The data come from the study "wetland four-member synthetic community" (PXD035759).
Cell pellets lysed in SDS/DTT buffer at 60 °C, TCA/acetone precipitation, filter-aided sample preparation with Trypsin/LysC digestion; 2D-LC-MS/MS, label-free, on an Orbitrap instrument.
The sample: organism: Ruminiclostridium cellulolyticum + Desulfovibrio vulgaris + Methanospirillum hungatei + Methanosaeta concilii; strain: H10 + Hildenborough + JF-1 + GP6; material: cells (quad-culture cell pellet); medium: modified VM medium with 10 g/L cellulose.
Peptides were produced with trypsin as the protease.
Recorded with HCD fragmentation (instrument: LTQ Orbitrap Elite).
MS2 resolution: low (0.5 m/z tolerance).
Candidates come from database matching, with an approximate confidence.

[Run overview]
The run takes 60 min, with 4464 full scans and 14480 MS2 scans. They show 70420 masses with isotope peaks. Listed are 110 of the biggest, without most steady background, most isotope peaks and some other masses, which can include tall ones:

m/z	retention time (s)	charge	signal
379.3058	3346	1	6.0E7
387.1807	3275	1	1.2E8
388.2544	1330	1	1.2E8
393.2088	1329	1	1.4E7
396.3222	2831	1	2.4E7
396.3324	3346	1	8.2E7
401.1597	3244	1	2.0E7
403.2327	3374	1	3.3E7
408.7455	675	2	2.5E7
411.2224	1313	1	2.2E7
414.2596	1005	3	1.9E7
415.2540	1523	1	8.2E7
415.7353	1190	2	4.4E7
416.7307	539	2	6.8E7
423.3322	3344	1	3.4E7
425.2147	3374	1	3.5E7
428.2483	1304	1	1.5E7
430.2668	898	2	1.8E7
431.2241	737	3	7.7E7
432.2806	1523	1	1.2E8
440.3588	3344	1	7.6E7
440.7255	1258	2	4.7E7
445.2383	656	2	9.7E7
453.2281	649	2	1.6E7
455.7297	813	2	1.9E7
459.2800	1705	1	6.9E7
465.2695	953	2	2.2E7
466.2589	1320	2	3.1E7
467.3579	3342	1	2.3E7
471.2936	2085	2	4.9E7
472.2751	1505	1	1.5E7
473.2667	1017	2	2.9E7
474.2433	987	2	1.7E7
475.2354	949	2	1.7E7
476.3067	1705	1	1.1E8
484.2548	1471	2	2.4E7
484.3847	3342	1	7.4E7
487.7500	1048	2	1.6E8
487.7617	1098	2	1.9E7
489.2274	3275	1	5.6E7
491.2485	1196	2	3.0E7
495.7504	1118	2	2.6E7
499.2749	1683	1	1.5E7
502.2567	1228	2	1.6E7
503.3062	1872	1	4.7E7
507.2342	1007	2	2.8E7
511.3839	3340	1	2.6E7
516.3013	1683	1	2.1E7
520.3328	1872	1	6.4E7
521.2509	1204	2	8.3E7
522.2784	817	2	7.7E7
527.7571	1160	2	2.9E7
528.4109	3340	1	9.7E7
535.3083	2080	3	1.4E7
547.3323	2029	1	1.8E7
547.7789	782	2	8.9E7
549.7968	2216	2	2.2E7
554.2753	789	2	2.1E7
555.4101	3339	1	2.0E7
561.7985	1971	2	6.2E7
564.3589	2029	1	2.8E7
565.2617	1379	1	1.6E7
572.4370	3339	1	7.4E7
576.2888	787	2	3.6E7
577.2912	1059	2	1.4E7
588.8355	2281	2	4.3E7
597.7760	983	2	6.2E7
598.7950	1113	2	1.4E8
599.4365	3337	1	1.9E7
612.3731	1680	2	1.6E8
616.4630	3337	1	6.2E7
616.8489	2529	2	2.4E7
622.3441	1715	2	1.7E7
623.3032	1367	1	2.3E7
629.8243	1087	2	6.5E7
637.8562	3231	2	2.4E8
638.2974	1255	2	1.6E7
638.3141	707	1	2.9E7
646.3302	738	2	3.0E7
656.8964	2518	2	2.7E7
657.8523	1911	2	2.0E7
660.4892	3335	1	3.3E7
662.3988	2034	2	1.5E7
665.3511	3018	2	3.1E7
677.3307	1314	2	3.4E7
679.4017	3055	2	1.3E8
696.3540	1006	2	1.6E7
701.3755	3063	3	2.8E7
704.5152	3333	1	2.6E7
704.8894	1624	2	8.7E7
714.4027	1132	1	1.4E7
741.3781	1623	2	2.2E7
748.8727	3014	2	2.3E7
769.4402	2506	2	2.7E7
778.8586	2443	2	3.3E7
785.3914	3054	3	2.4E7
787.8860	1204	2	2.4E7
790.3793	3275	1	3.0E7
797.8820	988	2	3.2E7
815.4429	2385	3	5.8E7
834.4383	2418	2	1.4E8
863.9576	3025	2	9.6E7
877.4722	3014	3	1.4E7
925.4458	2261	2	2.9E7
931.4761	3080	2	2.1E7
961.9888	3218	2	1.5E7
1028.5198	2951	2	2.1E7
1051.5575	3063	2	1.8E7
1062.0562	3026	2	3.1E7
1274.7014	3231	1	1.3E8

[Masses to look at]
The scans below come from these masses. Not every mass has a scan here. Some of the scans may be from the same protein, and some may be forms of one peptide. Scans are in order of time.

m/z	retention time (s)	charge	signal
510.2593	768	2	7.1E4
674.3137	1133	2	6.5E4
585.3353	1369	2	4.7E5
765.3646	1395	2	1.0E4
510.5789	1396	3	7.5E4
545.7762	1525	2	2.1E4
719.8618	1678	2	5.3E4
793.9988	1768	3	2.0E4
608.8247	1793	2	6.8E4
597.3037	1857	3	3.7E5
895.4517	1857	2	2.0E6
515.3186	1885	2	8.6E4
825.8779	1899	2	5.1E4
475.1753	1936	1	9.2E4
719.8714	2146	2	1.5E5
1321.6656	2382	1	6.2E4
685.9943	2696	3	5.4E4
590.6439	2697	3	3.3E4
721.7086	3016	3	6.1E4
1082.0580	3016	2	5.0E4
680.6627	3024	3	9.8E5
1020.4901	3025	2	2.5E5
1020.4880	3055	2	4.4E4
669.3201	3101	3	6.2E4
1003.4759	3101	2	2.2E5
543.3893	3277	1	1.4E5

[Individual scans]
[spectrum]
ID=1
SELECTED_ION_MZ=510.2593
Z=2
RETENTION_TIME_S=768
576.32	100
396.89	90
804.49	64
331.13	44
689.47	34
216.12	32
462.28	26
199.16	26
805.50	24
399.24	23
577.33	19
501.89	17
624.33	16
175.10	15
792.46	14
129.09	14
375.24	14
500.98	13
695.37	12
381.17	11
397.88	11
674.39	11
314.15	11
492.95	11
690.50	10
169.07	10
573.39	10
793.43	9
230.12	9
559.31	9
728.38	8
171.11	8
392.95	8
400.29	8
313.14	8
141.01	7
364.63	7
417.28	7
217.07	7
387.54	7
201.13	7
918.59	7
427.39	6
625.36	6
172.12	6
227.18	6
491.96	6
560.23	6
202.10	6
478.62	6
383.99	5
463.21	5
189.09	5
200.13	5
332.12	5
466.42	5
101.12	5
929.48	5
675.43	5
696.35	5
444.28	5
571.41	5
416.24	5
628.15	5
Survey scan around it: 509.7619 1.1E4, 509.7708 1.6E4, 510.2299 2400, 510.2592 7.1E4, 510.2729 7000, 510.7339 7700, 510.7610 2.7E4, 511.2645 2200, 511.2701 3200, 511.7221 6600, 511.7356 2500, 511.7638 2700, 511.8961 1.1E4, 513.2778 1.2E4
Rank 1: TNDINSSIR (confident, 99%)
Peak annotations: {"576.32": "y5", "804.49": "y7", "331.13": "b3", "689.47": "y6", "216.12": "b2", "462.28": "y4", "199.16": "b2-17", "805.50": "y7 13C", "577.33": "y5 13C", "175.10": "y1", "375.24": "y3", "314.15": "b3-17", "690.50": "y6 13C", "559.31": "y5-17", "313.14": "b3-18", "918.59": "y8", "463.21": "y4 13C", "416.24": "a4"}

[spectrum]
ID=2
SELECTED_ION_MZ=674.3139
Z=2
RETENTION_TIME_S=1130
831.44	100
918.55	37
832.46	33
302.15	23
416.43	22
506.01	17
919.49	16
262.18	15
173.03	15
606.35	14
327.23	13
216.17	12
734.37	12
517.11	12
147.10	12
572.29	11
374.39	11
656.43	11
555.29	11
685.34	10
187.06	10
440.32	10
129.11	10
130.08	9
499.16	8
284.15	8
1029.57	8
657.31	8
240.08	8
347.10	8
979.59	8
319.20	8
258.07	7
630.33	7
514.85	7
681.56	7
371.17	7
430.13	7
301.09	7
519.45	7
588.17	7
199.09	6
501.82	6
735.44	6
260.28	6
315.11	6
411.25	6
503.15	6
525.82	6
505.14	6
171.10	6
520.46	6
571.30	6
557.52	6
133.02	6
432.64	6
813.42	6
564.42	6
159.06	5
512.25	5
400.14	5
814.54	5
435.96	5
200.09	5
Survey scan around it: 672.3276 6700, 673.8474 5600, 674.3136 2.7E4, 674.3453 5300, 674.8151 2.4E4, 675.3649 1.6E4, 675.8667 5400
Rank 1: DGEQSPGATMNIK (confident, 99%)
Peak annotations: {"831.44": "y8", "918.55": "y9", "832.46": "y8 13C", "302.15": "b3", "416.43": "y8(2+)", "919.49": "y9 13C", "173.03": "b2", "606.35": "y5", "734.37": "y7", "517.11": "b5", "147.10": "y1", "374.39": "y3", "129.11": "y1-18", "499.16": "b5-18", "284.15": "b3-18", "1029.57": "y10-17", "430.13": "b4", "735.44": "y7 13C", "260.28": "y2", "505.14": "y4", "813.42": "y8-18"}

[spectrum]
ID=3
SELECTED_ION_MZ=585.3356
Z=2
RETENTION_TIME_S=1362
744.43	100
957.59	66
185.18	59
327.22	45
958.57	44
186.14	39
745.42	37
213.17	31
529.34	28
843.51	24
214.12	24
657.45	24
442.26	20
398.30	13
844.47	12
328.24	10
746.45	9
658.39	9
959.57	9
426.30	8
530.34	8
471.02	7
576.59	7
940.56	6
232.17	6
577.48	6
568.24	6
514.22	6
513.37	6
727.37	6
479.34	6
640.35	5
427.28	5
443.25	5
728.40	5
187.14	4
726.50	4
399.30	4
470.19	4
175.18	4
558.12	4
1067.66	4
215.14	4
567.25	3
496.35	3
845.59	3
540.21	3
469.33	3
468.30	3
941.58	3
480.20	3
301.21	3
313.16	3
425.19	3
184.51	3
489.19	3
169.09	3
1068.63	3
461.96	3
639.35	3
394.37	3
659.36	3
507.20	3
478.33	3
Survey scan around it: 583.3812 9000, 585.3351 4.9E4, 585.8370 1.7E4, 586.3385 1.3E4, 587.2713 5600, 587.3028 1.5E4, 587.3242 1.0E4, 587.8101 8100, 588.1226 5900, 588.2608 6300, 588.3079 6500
Rank 1: LVNVSQSPIGR (confident, 99%)
Peak annotations: {"744.43": "y7", "957.59": "y9", "185.18": "a2", "327.22": "b3", "958.57": "y9 13C", "745.42": "y7 13C", "213.17": "b2", "529.34": "y5", "843.51": "y8", "657.45": "y6", "442.26": "y4", "398.30": "a4", "844.47": "y8 13C", "658.39": "y6 13C", "426.30": "b4", "530.34": "y5 13C", "940.56": "y9-17", "232.17": "y2", "513.37": "b5", "727.37": "y7-17", "479.34": "y9(2+)", "640.35": "y6-17", "443.25": "y4 13C", "728.40": "b7", "726.50": "y7-18", "175.18": "y1", "496.35": "b5-17", "941.58": "y9-17 13C", "425.19": "y4-17", "639.35": "y6-18"}

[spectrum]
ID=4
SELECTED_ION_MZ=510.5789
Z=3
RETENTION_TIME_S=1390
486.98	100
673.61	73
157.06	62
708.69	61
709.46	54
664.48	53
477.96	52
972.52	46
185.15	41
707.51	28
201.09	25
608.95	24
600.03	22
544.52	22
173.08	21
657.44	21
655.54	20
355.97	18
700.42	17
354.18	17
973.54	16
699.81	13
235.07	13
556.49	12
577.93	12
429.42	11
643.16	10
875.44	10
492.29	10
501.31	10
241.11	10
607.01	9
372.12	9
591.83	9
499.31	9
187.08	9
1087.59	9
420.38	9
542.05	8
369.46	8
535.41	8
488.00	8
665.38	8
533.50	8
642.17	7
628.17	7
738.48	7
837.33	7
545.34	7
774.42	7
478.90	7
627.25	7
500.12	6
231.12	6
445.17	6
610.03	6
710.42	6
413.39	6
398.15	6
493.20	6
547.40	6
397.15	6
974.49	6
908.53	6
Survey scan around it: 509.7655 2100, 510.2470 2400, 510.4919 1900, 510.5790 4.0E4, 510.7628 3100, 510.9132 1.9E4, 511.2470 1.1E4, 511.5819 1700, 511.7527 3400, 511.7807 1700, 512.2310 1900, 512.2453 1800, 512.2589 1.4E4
Rank 1: LAEEDPTFRVHTD (confident, 99%)
Peak annotations: {"486.98": "y8(2+)", "673.61": "y11(2+)", "157.06": "a2", "708.69": "y12(2+)", "664.48": "y11-18(2+)", "477.96": "y8-18(2+)", "972.52": "y8", "185.15": "b2", "608.95": "y10(2+)", "600.03": "y10-18(2+)", "544.52": "y9(2+)", "354.18": "y3-18", "973.54": "y8 13C", "235.07": "y2", "429.42": "y7-18(2+)", "875.44": "y7", "372.12": "y3", "1087.59": "y9", "535.41": "y9-18(2+)", "738.48": "b7-18", "774.42": "y6", "627.25": "y5"}

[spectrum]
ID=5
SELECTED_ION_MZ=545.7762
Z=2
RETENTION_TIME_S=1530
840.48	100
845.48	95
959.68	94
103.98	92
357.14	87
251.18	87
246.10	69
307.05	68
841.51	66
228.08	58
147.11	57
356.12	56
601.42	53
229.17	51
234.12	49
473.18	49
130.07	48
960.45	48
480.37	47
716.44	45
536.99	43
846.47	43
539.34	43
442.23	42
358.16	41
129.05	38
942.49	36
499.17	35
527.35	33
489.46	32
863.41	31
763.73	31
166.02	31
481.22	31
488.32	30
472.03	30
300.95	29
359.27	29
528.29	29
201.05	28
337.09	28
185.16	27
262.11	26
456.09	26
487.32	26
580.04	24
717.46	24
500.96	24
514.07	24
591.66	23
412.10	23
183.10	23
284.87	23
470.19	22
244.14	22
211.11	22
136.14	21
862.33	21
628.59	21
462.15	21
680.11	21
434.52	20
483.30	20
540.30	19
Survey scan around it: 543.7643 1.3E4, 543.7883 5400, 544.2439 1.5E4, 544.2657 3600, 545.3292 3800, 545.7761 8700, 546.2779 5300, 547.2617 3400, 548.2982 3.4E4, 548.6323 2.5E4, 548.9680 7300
Rank 1: MNEDIEIVK (confident, 99%)
Peak annotations: {"845.48": "y7", "959.68": "y8", "357.14": "b3-18", "246.10": "b2", "228.08": "b2-18", "147.11": "y1", "601.42": "y5", "480.37": "y8(2+)", "716.44": "y6", "536.99": "prec-18(2+)", "846.47": "y7 13C", "488.32": "y4", "359.27": "y3", "717.46": "y6 13C", "462.15": "a4"}

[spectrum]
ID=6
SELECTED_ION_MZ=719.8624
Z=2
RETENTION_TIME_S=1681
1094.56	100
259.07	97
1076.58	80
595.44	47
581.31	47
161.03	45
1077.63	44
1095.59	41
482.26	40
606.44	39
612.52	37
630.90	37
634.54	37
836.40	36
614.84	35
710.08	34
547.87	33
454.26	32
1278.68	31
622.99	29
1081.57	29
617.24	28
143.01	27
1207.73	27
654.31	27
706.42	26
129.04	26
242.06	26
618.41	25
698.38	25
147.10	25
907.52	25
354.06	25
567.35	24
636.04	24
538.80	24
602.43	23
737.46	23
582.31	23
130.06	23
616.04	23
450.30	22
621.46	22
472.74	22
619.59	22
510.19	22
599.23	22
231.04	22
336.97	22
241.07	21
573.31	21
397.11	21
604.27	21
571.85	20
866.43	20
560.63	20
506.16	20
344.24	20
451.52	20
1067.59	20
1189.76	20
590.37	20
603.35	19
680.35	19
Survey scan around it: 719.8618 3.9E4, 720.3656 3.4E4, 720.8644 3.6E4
Rank 1: EEIQVVHSGDIAAA (confident, 99%)
Peak annotations: {"1094.56": "b10", "259.07": "b2", "1076.58": "b10-18", "581.31": "b5-18", "161.03": "y2", "1077.63": "b10-18 13C", "1095.59": "b10 13C", "482.26": "b4-18", "547.87": "b10(2+)", "1278.68": "b12", "143.01": "y2-18", "1207.73": "b11", "698.38": "b6", "354.06": "b3-18", "599.23": "b5", "231.04": "a2", "241.07": "b2-18", "604.27": "y7", "344.24": "a3", "1067.59": "y11", "1189.76": "b11-18", "680.35": "b6-18"}

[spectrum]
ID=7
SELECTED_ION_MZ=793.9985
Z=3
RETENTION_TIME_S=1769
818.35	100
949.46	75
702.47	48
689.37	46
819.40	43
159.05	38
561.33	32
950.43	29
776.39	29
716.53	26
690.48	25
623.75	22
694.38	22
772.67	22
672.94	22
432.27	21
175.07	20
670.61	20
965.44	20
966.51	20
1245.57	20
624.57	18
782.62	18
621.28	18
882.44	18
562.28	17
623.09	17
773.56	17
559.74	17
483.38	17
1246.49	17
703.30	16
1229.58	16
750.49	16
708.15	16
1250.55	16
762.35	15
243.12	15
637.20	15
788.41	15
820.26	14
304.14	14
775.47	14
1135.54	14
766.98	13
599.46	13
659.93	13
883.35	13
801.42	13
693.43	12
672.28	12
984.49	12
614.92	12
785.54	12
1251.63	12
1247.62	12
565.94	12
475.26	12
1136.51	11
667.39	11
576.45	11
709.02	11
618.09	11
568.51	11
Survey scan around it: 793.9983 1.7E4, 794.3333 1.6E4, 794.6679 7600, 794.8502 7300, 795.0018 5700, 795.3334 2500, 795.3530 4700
Rank 1: IGETHEGSATM(+15.99)DWMEQEQER (confident, 99%)
Peak annotations: {"818.35": "y6", "949.46": "y7", "689.37": "y5", "819.40": "y6 13C", "159.05": "imm(W)", "561.33": "y4", "950.43": "y7 13C", "716.53": "b13(2+)", "690.48": "y5 13C", "623.75": "b12(2+)", "432.27": "y3", "175.07": "y1", "965.44": "b10-18", "1245.57": "b12", "882.44": "b9", "483.38": "b10-18(2+)", "1246.49": "b12 13C", "1250.55": "y9", "304.14": "y2", "1135.54": "y8", "883.35": "b9 13C", "801.42": "y6-17", "785.54": "y12(2+)", "1251.63": "y9 13C", "565.94": "b11(2+)", "475.26": "y7(2+)", "1136.51": "y8 13C", "667.39": "b6", "568.51": "y8(2+)"}

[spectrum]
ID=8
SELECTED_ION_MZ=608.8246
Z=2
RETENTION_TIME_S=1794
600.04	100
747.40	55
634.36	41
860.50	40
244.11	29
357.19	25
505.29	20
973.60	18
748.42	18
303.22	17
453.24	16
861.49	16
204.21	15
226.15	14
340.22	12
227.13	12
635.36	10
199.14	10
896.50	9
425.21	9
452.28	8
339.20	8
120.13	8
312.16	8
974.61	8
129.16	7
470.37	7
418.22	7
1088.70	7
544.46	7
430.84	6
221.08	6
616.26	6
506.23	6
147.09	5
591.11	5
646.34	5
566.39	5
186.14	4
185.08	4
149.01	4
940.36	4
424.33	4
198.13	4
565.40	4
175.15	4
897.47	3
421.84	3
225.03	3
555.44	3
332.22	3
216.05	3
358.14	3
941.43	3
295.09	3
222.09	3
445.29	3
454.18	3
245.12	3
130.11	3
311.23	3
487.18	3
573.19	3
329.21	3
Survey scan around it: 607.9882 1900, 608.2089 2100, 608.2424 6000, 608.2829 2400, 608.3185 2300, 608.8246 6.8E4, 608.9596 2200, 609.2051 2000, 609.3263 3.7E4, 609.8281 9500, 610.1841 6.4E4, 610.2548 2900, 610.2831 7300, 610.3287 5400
Rank 1: QDILLESDVGK (confident, 99%)
Peak annotations: {"600.04": "prec-18(2+)", "747.40": "y7", "634.36": "y6", "860.50": "y8", "244.11": "b2", "357.19": "b3", "505.29": "y5", "973.60": "y9", "748.42": "y7 13C", "303.22": "y3", "453.24": "b4-17", "861.49": "y8 13C", "204.21": "y2", "226.15": "b2-18", "340.22": "b3-17", "635.36": "y6 13C", "896.50": "b8-18", "452.28": "b4-18", "339.20": "b3-18", "974.61": "y9 13C", "129.16": "y1-18", "470.37": "b4", "418.22": "y4", "1088.70": "y10", "430.84": "y8(2+)", "616.26": "y6-18", "506.23": "y5 13C", "147.09": "y1", "566.39": "b5-17", "186.14": "y2-18", "565.40": "b5-18", "555.44": "a5", "216.05": "a2", "358.14": "b3 13C", "454.18": "b4-17 13C", "329.21": "a3"}

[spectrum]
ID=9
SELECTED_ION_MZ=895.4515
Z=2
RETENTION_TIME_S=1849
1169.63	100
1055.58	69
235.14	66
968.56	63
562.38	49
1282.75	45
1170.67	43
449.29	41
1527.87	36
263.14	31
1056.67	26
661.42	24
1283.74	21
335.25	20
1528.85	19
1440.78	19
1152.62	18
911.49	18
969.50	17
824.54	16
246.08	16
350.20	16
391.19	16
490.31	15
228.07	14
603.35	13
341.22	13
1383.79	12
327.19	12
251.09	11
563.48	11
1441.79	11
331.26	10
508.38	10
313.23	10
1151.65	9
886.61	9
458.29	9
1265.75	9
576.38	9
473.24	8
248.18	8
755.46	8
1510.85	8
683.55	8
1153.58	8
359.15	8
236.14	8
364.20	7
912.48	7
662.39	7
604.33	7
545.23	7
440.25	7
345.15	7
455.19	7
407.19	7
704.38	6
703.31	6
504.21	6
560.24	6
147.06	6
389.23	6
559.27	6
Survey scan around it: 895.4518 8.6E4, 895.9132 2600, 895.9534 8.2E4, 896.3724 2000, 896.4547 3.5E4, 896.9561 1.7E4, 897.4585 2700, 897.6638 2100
Rank 1: VYSGTLNSGSYVLNSTK (confident, 99%)
Peak annotations: {"1169.63": "y11", "1055.58": "y10", "235.14": "a2", "968.56": "y9", "562.38": "y5", "1282.75": "y12", "1170.67": "y11 13C", "449.29": "y4", "1527.87": "y15", "263.14": "b2", "1056.67": "y10 13C", "661.42": "y6", "1283.74": "y12 13C", "335.25": "y3", "1528.85": "y15 13C", "1440.78": "y14", "1152.62": "y11-17", "911.49": "y8", "969.50": "y9 13C", "824.54": "y7", "350.20": "b3", "490.31": "b5-18", "603.35": "b6-18", "1383.79": "y13", "563.48": "y5 13C", "1441.79": "y14 13C", "508.38": "b5", "1151.65": "y11-18", "886.61": "prec-18(2+)", "1265.75": "y12-17", "576.38": "y11-18(2+)", "248.18": "y2", "755.46": "y15-18(2+)", "1510.85": "y15-17", "683.55": "y13-18(2+)", "1153.58": "y11-17 13C", "912.48": "y8 13C", "662.39": "y6 13C", "545.23": "y5-17", "407.19": "b4", "147.06": "y1", "389.23": "b4-18"}

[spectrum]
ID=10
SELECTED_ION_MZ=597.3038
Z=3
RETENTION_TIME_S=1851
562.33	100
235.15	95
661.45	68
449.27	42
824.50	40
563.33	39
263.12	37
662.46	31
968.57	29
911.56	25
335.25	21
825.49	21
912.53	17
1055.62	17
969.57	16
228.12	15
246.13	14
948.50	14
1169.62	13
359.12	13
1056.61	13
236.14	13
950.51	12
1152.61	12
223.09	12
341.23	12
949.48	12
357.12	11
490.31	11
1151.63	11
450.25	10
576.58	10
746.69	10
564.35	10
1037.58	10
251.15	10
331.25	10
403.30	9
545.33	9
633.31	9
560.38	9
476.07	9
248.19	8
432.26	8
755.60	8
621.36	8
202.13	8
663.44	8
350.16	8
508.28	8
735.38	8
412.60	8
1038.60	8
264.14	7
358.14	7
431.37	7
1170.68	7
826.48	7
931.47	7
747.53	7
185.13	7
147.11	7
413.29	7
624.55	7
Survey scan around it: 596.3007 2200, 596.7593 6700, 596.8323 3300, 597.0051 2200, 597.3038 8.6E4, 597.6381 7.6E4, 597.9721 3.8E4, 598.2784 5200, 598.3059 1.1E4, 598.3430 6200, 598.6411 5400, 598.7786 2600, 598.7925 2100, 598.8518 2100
Same neutral mass as scan 9, in a different charge state and at about the same time. The peaks in common include scan 9's y4, y5, y6, y7, y8, y9, y10 and y11.
Rank 1: VYSGTLNSGSYVLNSTK (confident, 99%)
Peak annotations: {"562.33": "y5", "235.15": "a2", "661.45": "y6", "449.27": "y4", "824.50": "y7", "563.33": "y5 13C", "263.12": "b2", "662.46": "y6 13C", "968.57": "y9", "911.56": "y8", "335.25": "y3", "825.49": "y7 13C", "912.53": "y8 13C", "1055.62": "y10", "969.57": "y9 13C", "948.50": "b10-18", "1169.62": "y11", "1056.61": "y10 13C", "950.51": "y9-18", "1152.61": "y11-17", "490.31": "b5-18", "1151.63": "y11-18", "450.25": "y4 13C", "1037.58": "y10-18", "331.25": "y6(2+)", "545.33": "y5-17", "248.19": "y2", "432.26": "y4-17", "755.60": "y15-18(2+)", "621.36": "b6", "350.16": "b3", "508.28": "b5", "735.38": "b7", "1170.68": "y11 13C", "147.11": "y1"}

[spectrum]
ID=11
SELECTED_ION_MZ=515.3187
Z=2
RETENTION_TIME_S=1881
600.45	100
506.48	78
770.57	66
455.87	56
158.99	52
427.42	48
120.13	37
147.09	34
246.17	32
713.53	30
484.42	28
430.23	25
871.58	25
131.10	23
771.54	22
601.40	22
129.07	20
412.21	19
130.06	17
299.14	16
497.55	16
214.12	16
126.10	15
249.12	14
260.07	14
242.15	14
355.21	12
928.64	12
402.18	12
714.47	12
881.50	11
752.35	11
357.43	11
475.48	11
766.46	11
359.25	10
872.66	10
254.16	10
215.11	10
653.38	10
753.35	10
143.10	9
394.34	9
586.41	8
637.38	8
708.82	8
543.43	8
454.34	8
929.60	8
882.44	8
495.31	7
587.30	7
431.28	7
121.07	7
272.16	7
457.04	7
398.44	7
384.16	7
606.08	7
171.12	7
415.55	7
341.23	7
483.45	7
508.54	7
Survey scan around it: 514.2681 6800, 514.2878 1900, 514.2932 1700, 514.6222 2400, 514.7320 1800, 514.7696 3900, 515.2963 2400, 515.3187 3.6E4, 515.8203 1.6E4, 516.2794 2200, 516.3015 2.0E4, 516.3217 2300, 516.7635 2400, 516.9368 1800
Rank 1: TGTGLGLAIVK (confident, 99%)
Peak annotations: {"600.45": "y6", "506.48": "prec-18(2+)", "770.57": "y8", "158.99": "b2", "427.42": "y9-18(2+)", "147.09": "y1", "246.17": "y2", "713.53": "y7", "430.23": "b5 or y4", "871.58": "y9", "131.10": "a2", "771.54": "y8 13C", "601.40": "y6 13C", "129.07": "y1-18", "412.21": "b5-18 or y4-18", "299.14": "b4-18", "260.07": "b3", "242.15": "b3-18", "928.64": "y10", "402.18": "a5", "714.47": "y7 13C", "357.43": "y7(2+)", "766.46": "b9-18", "359.25": "y3", "872.66": "y9 13C", "653.38": "b8-18", "543.43": "y5", "929.60": "y10 13C", "272.16": "y5(2+)", "341.23": "y3-18"}

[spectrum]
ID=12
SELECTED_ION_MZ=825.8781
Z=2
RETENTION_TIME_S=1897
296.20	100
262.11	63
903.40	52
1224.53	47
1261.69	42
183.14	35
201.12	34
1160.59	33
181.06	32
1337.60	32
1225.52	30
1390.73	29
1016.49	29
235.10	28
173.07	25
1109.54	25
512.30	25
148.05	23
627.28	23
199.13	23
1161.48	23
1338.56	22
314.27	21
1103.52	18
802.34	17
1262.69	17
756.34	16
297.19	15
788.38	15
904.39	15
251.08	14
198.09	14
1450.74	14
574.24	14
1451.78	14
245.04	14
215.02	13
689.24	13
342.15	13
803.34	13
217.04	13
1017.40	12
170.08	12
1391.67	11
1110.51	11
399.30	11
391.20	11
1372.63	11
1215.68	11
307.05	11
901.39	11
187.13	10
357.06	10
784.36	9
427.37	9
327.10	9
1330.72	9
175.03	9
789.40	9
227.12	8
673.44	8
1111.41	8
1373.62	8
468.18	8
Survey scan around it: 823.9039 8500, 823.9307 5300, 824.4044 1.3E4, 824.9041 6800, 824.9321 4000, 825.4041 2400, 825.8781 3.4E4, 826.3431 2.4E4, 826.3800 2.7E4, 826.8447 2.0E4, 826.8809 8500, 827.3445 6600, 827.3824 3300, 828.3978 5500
Rank 1: VTLIDGSYHEVDSSE (confident, 99%)
Peak annotations: {"296.20": "b3-18", "1224.53": "y11", "183.14": "b2-18", "201.12": "b2", "1337.60": "y12", "1225.52": "y11 13C", "235.10": "y2", "173.07": "a2", "1109.54": "y10", "148.05": "y1", "1338.56": "y12 13C", "314.27": "b3", "802.34": "y7", "1450.74": "y13", "1451.78": "y13 13C", "1110.51": "y10 13C", "399.30": "a4", "784.36": "y7-18", "427.37": "b4"}

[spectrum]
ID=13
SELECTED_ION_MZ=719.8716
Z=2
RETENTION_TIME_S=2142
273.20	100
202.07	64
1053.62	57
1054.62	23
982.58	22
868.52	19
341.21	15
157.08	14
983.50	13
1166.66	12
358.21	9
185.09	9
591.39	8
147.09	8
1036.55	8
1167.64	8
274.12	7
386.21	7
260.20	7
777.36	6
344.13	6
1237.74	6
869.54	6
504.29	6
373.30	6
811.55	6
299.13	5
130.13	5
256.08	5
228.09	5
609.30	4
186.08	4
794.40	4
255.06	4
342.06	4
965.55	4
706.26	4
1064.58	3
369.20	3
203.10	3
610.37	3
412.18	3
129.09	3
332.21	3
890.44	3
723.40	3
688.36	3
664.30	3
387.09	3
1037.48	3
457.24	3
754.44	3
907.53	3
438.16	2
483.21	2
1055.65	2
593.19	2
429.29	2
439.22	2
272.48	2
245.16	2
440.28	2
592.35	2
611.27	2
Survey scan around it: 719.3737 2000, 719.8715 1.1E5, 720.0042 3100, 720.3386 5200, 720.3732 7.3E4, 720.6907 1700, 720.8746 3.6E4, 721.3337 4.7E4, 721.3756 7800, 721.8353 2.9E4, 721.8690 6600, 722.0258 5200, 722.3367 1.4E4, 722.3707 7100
Rank 1: SNAIANGGYSMLIK (confident, 99%)
Peak annotations: {"273.20": "b3", "202.07": "b2", "1053.62": "y10", "1054.62": "y10 13C", "982.58": "y9", "868.52": "y8", "983.50": "y9 13C", "1166.66": "y11", "358.21": "a4", "185.09": "b2-17", "591.39": "y5", "147.09": "y1", "1036.55": "y10-17", "1167.64": "y11 13C", "386.21": "b4", "260.20": "y2", "1237.74": "y12", "869.54": "y8 13C", "504.29": "y4", "373.30": "y3", "811.55": "y7", "130.13": "y1-17", "256.08": "b3-17", "794.40": "y7-17", "255.06": "b3-18", "965.55": "y9-17", "369.20": "b4-17", "129.09": "y1-18", "387.09": "b4 13C", "1037.48": "y10-17 13C", "457.24": "b5", "754.44": "y6", "429.29": "a5", "245.16": "a3", "592.35": "y5 13C"}

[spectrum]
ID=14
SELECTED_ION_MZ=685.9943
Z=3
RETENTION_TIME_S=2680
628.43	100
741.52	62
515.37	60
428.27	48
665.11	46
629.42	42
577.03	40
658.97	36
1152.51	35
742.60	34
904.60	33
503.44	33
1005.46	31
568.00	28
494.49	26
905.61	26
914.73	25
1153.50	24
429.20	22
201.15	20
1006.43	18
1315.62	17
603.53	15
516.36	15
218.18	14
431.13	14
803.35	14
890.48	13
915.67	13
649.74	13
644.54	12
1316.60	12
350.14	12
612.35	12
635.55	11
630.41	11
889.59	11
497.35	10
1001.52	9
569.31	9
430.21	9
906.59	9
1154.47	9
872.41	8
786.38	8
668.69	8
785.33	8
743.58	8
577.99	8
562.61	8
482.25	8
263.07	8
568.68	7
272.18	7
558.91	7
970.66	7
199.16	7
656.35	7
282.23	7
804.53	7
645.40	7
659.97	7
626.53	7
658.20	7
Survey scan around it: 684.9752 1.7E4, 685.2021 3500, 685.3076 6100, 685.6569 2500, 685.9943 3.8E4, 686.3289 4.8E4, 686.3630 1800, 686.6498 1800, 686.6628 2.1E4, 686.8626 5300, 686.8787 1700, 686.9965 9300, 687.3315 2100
Rank 1: NTDHTSFSDM(+15.99)YLLSPLAK (confident, 99%)
Peak annotations: {"628.43": "y6", "741.52": "y7", "515.37": "y5", "428.27": "y4", "629.42": "y6 13C", "577.03": "b10(2+)", "1152.51": "b10", "742.60": "y7 13C", "904.60": "y8", "503.44": "b9(2+)", "1005.46": "b9", "568.00": "b10-18(2+)", "1153.50": "b10 13C", "201.15": "y2-17", "1006.43": "b9 13C", "1315.62": "b11", "516.36": "y5 13C", "218.18": "y2", "803.35": "b7", "890.48": "b8", "649.74": "b11-17(2+) or b11-18(2+)", "1316.60": "b11 13C", "497.35": "y5-18", "569.31": "b5", "872.41": "b8-18", "785.33": "b7-18", "199.16": "b2-17", "656.35": "b6", "804.53": "b7 13C", "658.20": "b11(2+)"}

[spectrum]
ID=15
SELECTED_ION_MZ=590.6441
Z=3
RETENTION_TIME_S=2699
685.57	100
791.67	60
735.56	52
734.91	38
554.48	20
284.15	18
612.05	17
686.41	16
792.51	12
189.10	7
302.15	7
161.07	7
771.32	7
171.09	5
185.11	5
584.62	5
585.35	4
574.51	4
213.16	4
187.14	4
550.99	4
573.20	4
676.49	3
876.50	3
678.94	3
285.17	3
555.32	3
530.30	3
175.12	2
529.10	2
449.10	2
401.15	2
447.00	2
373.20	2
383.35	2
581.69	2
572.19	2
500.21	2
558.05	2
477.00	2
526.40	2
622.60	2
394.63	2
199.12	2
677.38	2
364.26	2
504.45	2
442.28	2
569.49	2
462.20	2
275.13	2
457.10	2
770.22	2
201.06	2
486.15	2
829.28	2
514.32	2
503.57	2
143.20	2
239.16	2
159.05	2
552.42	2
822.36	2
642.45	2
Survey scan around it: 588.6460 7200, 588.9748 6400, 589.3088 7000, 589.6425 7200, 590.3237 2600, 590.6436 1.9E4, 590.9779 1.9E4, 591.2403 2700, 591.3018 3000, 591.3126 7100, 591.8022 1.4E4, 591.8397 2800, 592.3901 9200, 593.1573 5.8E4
Rank 1: STLVFDTIYAEAQRR (confident, 99%)
Peak annotations: {"685.57": "y11(2+)", "791.67": "y13(2+)", "734.91": "y12(2+)", "554.48": "y9(2+)", "284.15": "b3-18", "612.05": "y10(2+) or b11-18(2+)", "189.10": "b2", "302.15": "b3", "161.07": "a2", "171.09": "b2-18", "175.12": "y1", "401.15": "b4"}

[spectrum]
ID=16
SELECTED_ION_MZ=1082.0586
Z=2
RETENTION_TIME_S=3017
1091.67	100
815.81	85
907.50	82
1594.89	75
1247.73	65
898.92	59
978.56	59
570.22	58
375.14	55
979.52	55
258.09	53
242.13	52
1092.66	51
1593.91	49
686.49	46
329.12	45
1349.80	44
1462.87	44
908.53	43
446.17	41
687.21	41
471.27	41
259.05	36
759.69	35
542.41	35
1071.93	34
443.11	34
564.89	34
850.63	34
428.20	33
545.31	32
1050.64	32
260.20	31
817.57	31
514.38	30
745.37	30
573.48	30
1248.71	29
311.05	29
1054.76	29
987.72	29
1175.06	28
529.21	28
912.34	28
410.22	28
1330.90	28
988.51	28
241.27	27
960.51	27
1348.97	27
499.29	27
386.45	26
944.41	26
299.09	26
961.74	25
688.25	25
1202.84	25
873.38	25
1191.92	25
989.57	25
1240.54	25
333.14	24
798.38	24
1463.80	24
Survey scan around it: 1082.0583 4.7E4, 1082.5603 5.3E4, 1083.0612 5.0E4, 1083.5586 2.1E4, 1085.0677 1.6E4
Rank 1: AGIQEAMNTGVLAGYNVVDIK (confident, 99%)
Peak annotations: {"1091.67": "y10", "907.50": "y8", "1247.73": "y12", "978.56": "y9", "570.22": "b6", "375.14": "y3", "242.13": "b3", "1092.66": "y10 13C", "1593.91": "y15", "1462.87": "y14", "908.53": "y8 13C", "687.21": "y6", "850.63": "y7", "573.48": "y5", "1248.71": "y12 13C", "1330.90": "y13-18", "960.51": "y9-18", "1348.97": "y13", "499.29": "b5", "798.38": "b8-17", "1463.80": "y14 13C"}

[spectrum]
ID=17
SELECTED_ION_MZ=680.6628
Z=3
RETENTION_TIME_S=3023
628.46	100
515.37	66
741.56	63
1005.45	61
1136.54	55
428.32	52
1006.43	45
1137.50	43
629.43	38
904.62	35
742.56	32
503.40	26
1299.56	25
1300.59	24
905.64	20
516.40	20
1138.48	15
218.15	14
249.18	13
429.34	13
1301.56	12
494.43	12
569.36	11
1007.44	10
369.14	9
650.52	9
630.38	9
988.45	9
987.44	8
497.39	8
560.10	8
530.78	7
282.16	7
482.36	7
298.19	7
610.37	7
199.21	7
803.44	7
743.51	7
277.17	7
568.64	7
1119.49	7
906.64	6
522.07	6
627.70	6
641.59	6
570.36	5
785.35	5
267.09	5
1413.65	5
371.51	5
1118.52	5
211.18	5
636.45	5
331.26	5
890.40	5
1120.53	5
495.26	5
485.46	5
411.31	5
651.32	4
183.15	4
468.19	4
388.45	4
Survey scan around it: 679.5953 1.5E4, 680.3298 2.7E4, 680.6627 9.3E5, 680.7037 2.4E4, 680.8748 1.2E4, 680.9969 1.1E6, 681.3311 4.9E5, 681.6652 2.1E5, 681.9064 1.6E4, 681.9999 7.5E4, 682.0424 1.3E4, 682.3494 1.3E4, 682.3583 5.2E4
Relative to scan 14, the neutral mass is about 15.99 Da lighter. Recurring here: scan 14's b9, b9(2+), y2, y4, y5, y6, y7 and y8. Shifted by that mass, divided by the ion's charge: scan 14's b10 to 1136.54, b11 to 1299.56, b11(2+) to 650.52.
Rank 1: NTDHTSFSDMYLLSPLAK (confident, 99%)
Peak annotations: {"628.46": "y6", "515.37": "y5", "741.56": "y7", "1005.45": "b9", "1136.54": "b10", "428.32": "y4", "1006.43": "b9 13C", "1137.50": "b10 13C", "629.43": "y6 13C", "904.62": "y8", "742.56": "y7 13C", "503.40": "b9(2+)", "1299.56": "b11", "1300.59": "b11 13C", "905.64": "y8 13C", "516.40": "y5 13C", "218.15": "y2", "429.34": "y4 13C", "494.43": "b9-18(2+)", "569.36": "b5", "650.52": "b11(2+)", "988.45": "b9-17", "987.44": "b9-18", "497.39": "y5-18", "199.21": "b2-17", "803.44": "b7", "1119.49": "b10-17", "570.36": "b5 13C", "785.35": "b7-18", "371.51": "y7(2+)", "1118.52": "b10-18", "890.40": "b8", "1120.53": "b10-17 13C", "411.31": "y4-17", "468.19": "b4"}

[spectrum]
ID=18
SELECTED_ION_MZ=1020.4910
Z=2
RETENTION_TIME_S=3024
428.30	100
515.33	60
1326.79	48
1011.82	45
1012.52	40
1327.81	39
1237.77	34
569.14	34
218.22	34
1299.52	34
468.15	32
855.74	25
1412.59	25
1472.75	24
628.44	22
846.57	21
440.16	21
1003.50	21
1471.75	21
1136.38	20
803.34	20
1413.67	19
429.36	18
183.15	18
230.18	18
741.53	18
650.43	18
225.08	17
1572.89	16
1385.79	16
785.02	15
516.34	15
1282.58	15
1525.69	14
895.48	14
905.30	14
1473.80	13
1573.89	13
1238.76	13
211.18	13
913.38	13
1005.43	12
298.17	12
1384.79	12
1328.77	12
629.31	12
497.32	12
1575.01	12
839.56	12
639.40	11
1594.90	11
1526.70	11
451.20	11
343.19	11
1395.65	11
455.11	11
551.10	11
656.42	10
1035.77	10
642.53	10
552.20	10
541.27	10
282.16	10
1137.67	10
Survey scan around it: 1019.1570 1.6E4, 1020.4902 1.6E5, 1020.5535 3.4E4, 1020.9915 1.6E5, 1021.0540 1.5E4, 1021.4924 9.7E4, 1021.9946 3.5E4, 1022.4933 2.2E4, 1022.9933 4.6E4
The same neutral mass as scan 17, in a different charge state and at about the same time. Shared peaks include that scan's b10, b11, b11(2+), y2, y4, y5, y6 and y7.
Rank 1: NTDHTSFSDMYLLSPLAK (confident, 99%)
Peak annotations: {"428.30": "y4", "515.33": "y5", "1011.82": "prec-18(2+)", "1237.77": "y11", "569.14": "b5", "218.22": "y2", "1299.52": "b11", "468.15": "b4", "1412.59": "b12", "628.44": "y6", "846.57": "y15-18(2+) or b15-18(2+)", "440.16": "a4", "1471.75": "y13", "1136.38": "b10", "803.34": "b7", "1413.67": "b12 13C", "429.36": "y4 13C", "741.53": "y7", "650.43": "b11(2+)", "1572.89": "y14", "516.34": "y5 13C", "1525.69": "b13", "1573.89": "y14 13C", "1238.76": "y11 13C", "1005.43": "b9", "1384.79": "y12", "629.31": "y6 13C", "497.32": "y5-18", "639.40": "b6-17", "1526.70": "b13 13C", "451.20": "b4-17", "1395.65": "b12-17", "656.42": "b6", "541.27": "a5"}

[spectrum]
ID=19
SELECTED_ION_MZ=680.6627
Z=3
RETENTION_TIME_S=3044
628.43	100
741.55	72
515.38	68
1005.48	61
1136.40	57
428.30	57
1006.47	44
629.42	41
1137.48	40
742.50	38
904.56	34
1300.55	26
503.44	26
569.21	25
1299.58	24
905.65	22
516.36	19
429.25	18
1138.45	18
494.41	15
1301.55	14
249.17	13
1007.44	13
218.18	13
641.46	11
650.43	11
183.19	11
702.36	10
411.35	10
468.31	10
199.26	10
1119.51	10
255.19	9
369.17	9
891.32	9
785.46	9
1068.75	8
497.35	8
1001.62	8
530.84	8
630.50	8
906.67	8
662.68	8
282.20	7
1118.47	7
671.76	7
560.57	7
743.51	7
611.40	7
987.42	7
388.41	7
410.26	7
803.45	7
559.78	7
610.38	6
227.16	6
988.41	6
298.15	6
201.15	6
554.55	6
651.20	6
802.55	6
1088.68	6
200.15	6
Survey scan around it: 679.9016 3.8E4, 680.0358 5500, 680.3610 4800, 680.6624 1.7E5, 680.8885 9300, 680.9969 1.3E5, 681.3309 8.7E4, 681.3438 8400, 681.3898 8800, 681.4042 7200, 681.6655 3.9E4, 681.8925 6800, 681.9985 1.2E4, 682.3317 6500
The same precursor as scan 17 and at about the same time. The peaks in common include scan 17's b11, b11(2+), y2, y4, y5, y6, y7 and y8.
Rank 1: NTDHTSFSDMYLLSPLAK (confident, 99%)
Peak annotations: {"628.43": "y6", "741.55": "y7", "515.38": "y5", "1005.48": "b9", "1136.40": "b10", "428.30": "y4", "1006.47": "b9 13C", "629.42": "y6 13C", "1137.48": "b10 13C", "742.50": "y7 13C", "904.56": "y8", "503.44": "b9(2+)", "569.21": "b5", "1299.58": "b11", "905.65": "y8 13C", "516.36": "y5 13C", "429.25": "y4 13C", "494.41": "b9-18(2+)", "218.18": "y2", "641.46": "b11-18(2+)", "650.43": "b11(2+)", "411.35": "y4-17", "468.31": "b4", "497.35": "y5-18", "1118.47": "b10-18", "611.40": "y6-17", "987.42": "b9-18", "410.26": "y4-18", "803.45": "b7", "559.78": "b10-18(2+)", "201.15": "y2-17"}

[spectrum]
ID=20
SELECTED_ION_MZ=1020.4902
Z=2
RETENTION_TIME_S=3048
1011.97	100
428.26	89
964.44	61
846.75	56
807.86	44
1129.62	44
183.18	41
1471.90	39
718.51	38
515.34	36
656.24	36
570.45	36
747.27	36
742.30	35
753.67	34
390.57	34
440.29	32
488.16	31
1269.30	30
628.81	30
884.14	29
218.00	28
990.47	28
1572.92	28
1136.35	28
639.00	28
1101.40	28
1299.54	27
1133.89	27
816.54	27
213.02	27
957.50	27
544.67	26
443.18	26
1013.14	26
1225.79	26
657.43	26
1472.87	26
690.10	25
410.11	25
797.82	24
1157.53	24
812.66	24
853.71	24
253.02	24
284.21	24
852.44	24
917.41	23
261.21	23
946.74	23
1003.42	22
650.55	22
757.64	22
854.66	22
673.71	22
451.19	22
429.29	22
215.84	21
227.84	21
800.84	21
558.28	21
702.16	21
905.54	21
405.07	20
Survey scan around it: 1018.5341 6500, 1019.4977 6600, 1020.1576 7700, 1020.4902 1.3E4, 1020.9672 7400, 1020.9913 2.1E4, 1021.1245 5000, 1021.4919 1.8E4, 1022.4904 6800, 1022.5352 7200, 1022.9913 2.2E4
Same neutral mass as scan 19, at another charge and at about the same time. Recurring here: scan 19's b10, b11, y2, y4 and y5.
Rank 1: NTDHTSFSDMYLLSPLAK (confident, 99%)
Peak annotations: {"1011.97": "prec-18(2+)", "428.26": "y4", "1471.90": "y13", "515.34": "y5", "656.24": "b6", "440.29": "a4", "218.00": "y2", "1572.92": "y14", "1136.35": "b10", "1299.54": "b11", "1472.87": "y13 13C", "451.19": "b4-17", "429.29": "y4 13C"}

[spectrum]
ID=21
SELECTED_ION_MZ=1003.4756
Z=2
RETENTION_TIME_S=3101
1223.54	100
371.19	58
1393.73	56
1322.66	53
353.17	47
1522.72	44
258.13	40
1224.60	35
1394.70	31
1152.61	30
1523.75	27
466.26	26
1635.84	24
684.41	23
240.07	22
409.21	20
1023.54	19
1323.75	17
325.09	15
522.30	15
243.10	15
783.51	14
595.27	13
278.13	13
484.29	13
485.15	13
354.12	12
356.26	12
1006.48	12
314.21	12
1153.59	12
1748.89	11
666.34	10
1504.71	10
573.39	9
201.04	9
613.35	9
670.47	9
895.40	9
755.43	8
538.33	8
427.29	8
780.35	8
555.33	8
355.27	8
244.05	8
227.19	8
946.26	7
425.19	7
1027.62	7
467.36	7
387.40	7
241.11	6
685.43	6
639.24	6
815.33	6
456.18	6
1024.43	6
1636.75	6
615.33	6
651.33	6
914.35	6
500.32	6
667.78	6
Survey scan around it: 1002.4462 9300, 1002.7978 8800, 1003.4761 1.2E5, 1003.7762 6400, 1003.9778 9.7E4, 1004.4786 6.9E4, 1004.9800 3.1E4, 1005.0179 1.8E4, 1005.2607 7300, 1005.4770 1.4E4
Rank 1: EQLLEAVAEQDEELMMK (confident, 99%)
Peak annotations: {"1223.54": "y10", "371.19": "b3", "1393.73": "y12", "1322.66": "y11", "353.17": "b3-18", "1522.72": "y13", "258.13": "b2", "1224.60": "y10 13C", "1394.70": "y12 13C", "1152.61": "y9", "1523.75": "y13 13C", "466.26": "b4-18", "1635.84": "y14", "684.41": "b6", "240.07": "b2-18", "409.21": "y3", "1023.54": "y8", "1323.75": "y11 13C", "522.30": "y4", "783.51": "b7", "595.27": "b5-18", "278.13": "y2", "484.29": "b4", "1006.48": "y8-17", "1153.59": "y9 13C", "1748.89": "y15", "666.34": "b6-18", "1504.71": "y13-18", "613.35": "b5", "895.40": "y7", "755.43": "a7", "780.35": "y6", "685.43": "b6 13C", "456.18": "a4", "1024.43": "y8 13C", "1636.75": "y14 13C", "651.33": "y5"}

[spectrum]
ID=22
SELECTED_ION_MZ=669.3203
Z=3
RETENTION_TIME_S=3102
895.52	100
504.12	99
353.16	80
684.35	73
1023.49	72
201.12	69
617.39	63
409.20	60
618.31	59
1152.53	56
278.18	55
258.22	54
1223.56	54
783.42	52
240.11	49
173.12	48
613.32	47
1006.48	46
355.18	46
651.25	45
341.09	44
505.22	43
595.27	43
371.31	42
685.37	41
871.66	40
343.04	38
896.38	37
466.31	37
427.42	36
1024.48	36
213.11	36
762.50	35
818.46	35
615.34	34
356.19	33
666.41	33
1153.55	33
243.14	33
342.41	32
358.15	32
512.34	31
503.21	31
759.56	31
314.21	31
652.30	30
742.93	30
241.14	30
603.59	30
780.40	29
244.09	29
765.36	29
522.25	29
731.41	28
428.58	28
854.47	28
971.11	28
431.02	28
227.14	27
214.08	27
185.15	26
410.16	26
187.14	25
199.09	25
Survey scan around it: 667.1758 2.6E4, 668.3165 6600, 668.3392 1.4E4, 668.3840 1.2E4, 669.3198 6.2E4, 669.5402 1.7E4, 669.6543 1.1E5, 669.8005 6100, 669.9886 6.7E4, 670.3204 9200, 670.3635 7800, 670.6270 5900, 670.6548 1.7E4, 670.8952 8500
The same neutral mass as scan 21, at another charge and at about the same time. Shared peaks include scan 21's y3, y4, y5, y6, y7, y8, y9 and y10.
Rank 1: EQLLEAVAEQDEELMMK (confident, 99%)
Peak annotations: {"895.52": "y7", "353.16": "b3-18", "684.35": "b6", "1023.49": "y8", "409.20": "y3", "1152.53": "y9", "278.18": "y2", "258.22": "b2", "1223.56": "y10", "783.42": "b7", "240.11": "b2-18", "613.32": "b5", "651.25": "y5", "371.31": "b3", "685.37": "b6 13C", "896.38": "y7 13C", "466.31": "b4-18", "1024.48": "y8 13C", "818.46": "y14(2+)", "666.41": "b6-18", "1153.55": "y9 13C", "512.34": "y8(2+)", "742.93": "b13(2+)", "603.59": "y10-18(2+) or y10-17(2+)", "780.40": "y6", "765.36": "b7-18", "522.25": "y4", "854.47": "b8"}

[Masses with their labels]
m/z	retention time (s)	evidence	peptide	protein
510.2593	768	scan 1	TNDINSSIR	UvrABC system protein A (B8I0Z8)
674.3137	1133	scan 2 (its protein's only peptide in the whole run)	DGEQSPGATMNIK	leuA (rests on one peptide)
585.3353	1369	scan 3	LVNVSQSPIGR	UvrABC system protein A (B8I0Z8)
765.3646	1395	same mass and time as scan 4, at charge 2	LAEEDPTFRVHTD	fusA
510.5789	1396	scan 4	LAEEDPTFRVHTD	fusA
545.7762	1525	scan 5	MNEDIEIVK	UvrABC system protein A (B8I0Z8)
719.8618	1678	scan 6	EEIQVVHSGDIAAA	fusA
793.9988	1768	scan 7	IGETHEGSATM(+15.99)DWMEQEQER	fusA
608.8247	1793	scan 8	QDILLESDVGK	histidine kinase (B8I396)
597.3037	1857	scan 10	VYSGTLNSGSYVLNSTK	fusA
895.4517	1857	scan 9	VYSGTLNSGSYVLNSTK	fusA
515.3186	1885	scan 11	TGTGLGLAIVK	histidine kinase (B8I396)
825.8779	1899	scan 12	VTLIDGSYHEVDSSE	fusA
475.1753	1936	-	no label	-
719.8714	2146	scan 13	SNAIANGGYSMLIK	Platelet-activating factor acetylhydrolase plasma/intracellular isoform II (B8I4R5)
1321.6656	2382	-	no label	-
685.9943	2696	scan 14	NTDHTSFSDM(+15.99)YLLSPLAK	Platelet-activating factor acetylhydrolase plasma/intracellular isoform II (B8I4R5)
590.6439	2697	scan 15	STLVFDTIYAEAQRR	UvrABC system protein A (B8I0Z8)
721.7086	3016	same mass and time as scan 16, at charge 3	AGIQEAMNTGVLAGYNVVDIK	fusA
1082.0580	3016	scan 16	AGIQEAMNTGVLAGYNVVDIK	fusA
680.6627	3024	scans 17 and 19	NTDHTSFSDMYLLSPLAK	Platelet-activating factor acetylhydrolase plasma/intracellular isoform II (B8I4R5)
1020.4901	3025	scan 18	NTDHTSFSDMYLLSPLAK	Platelet-activating factor acetylhydrolase plasma/intracellular isoform II (B8I4R5)
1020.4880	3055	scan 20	NTDHTSFSDMYLLSPLAK	Platelet-activating factor acetylhydrolase plasma/intracellular isoform II (B8I4R5)
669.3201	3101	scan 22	EQLLEAVAEQDEELMMK	fusA
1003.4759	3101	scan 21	EQLLEAVAEQDEELMMK	fusA
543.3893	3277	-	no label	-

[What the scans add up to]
- Scans 1, 3, 5 and 15: 4 peptides of UvrABC system protein A (Ccel_3265, B8I0Z8). These scans cover residues 1-9, 67-81, 189-197 and 724-734 of its 993 residues.
- Scans 4, 6, 7, 9, 10, 12, 16, 21 and 22: 7 peptides of Elongation factor G (fusA, B8I5N7). These scans cover residues 40-59, 212-228, 329-345, 363-376, 429-441 and 542-577 of its 693 residues.
- Scans 8 and 11: 2 peptides of histidine kinase (Ccel_1891, B8I396). These scans cover residues 463-473 and 481-491 of its 508 residues.
- Scans 13, 14, 17, 18, 19 and 20: 2 peptides of Platelet-activating factor acetylhydrolase plasma/intracellular isoform II (Ccel_2227, B8I4R5). These scans cover residues 406-437 of its 488 residues.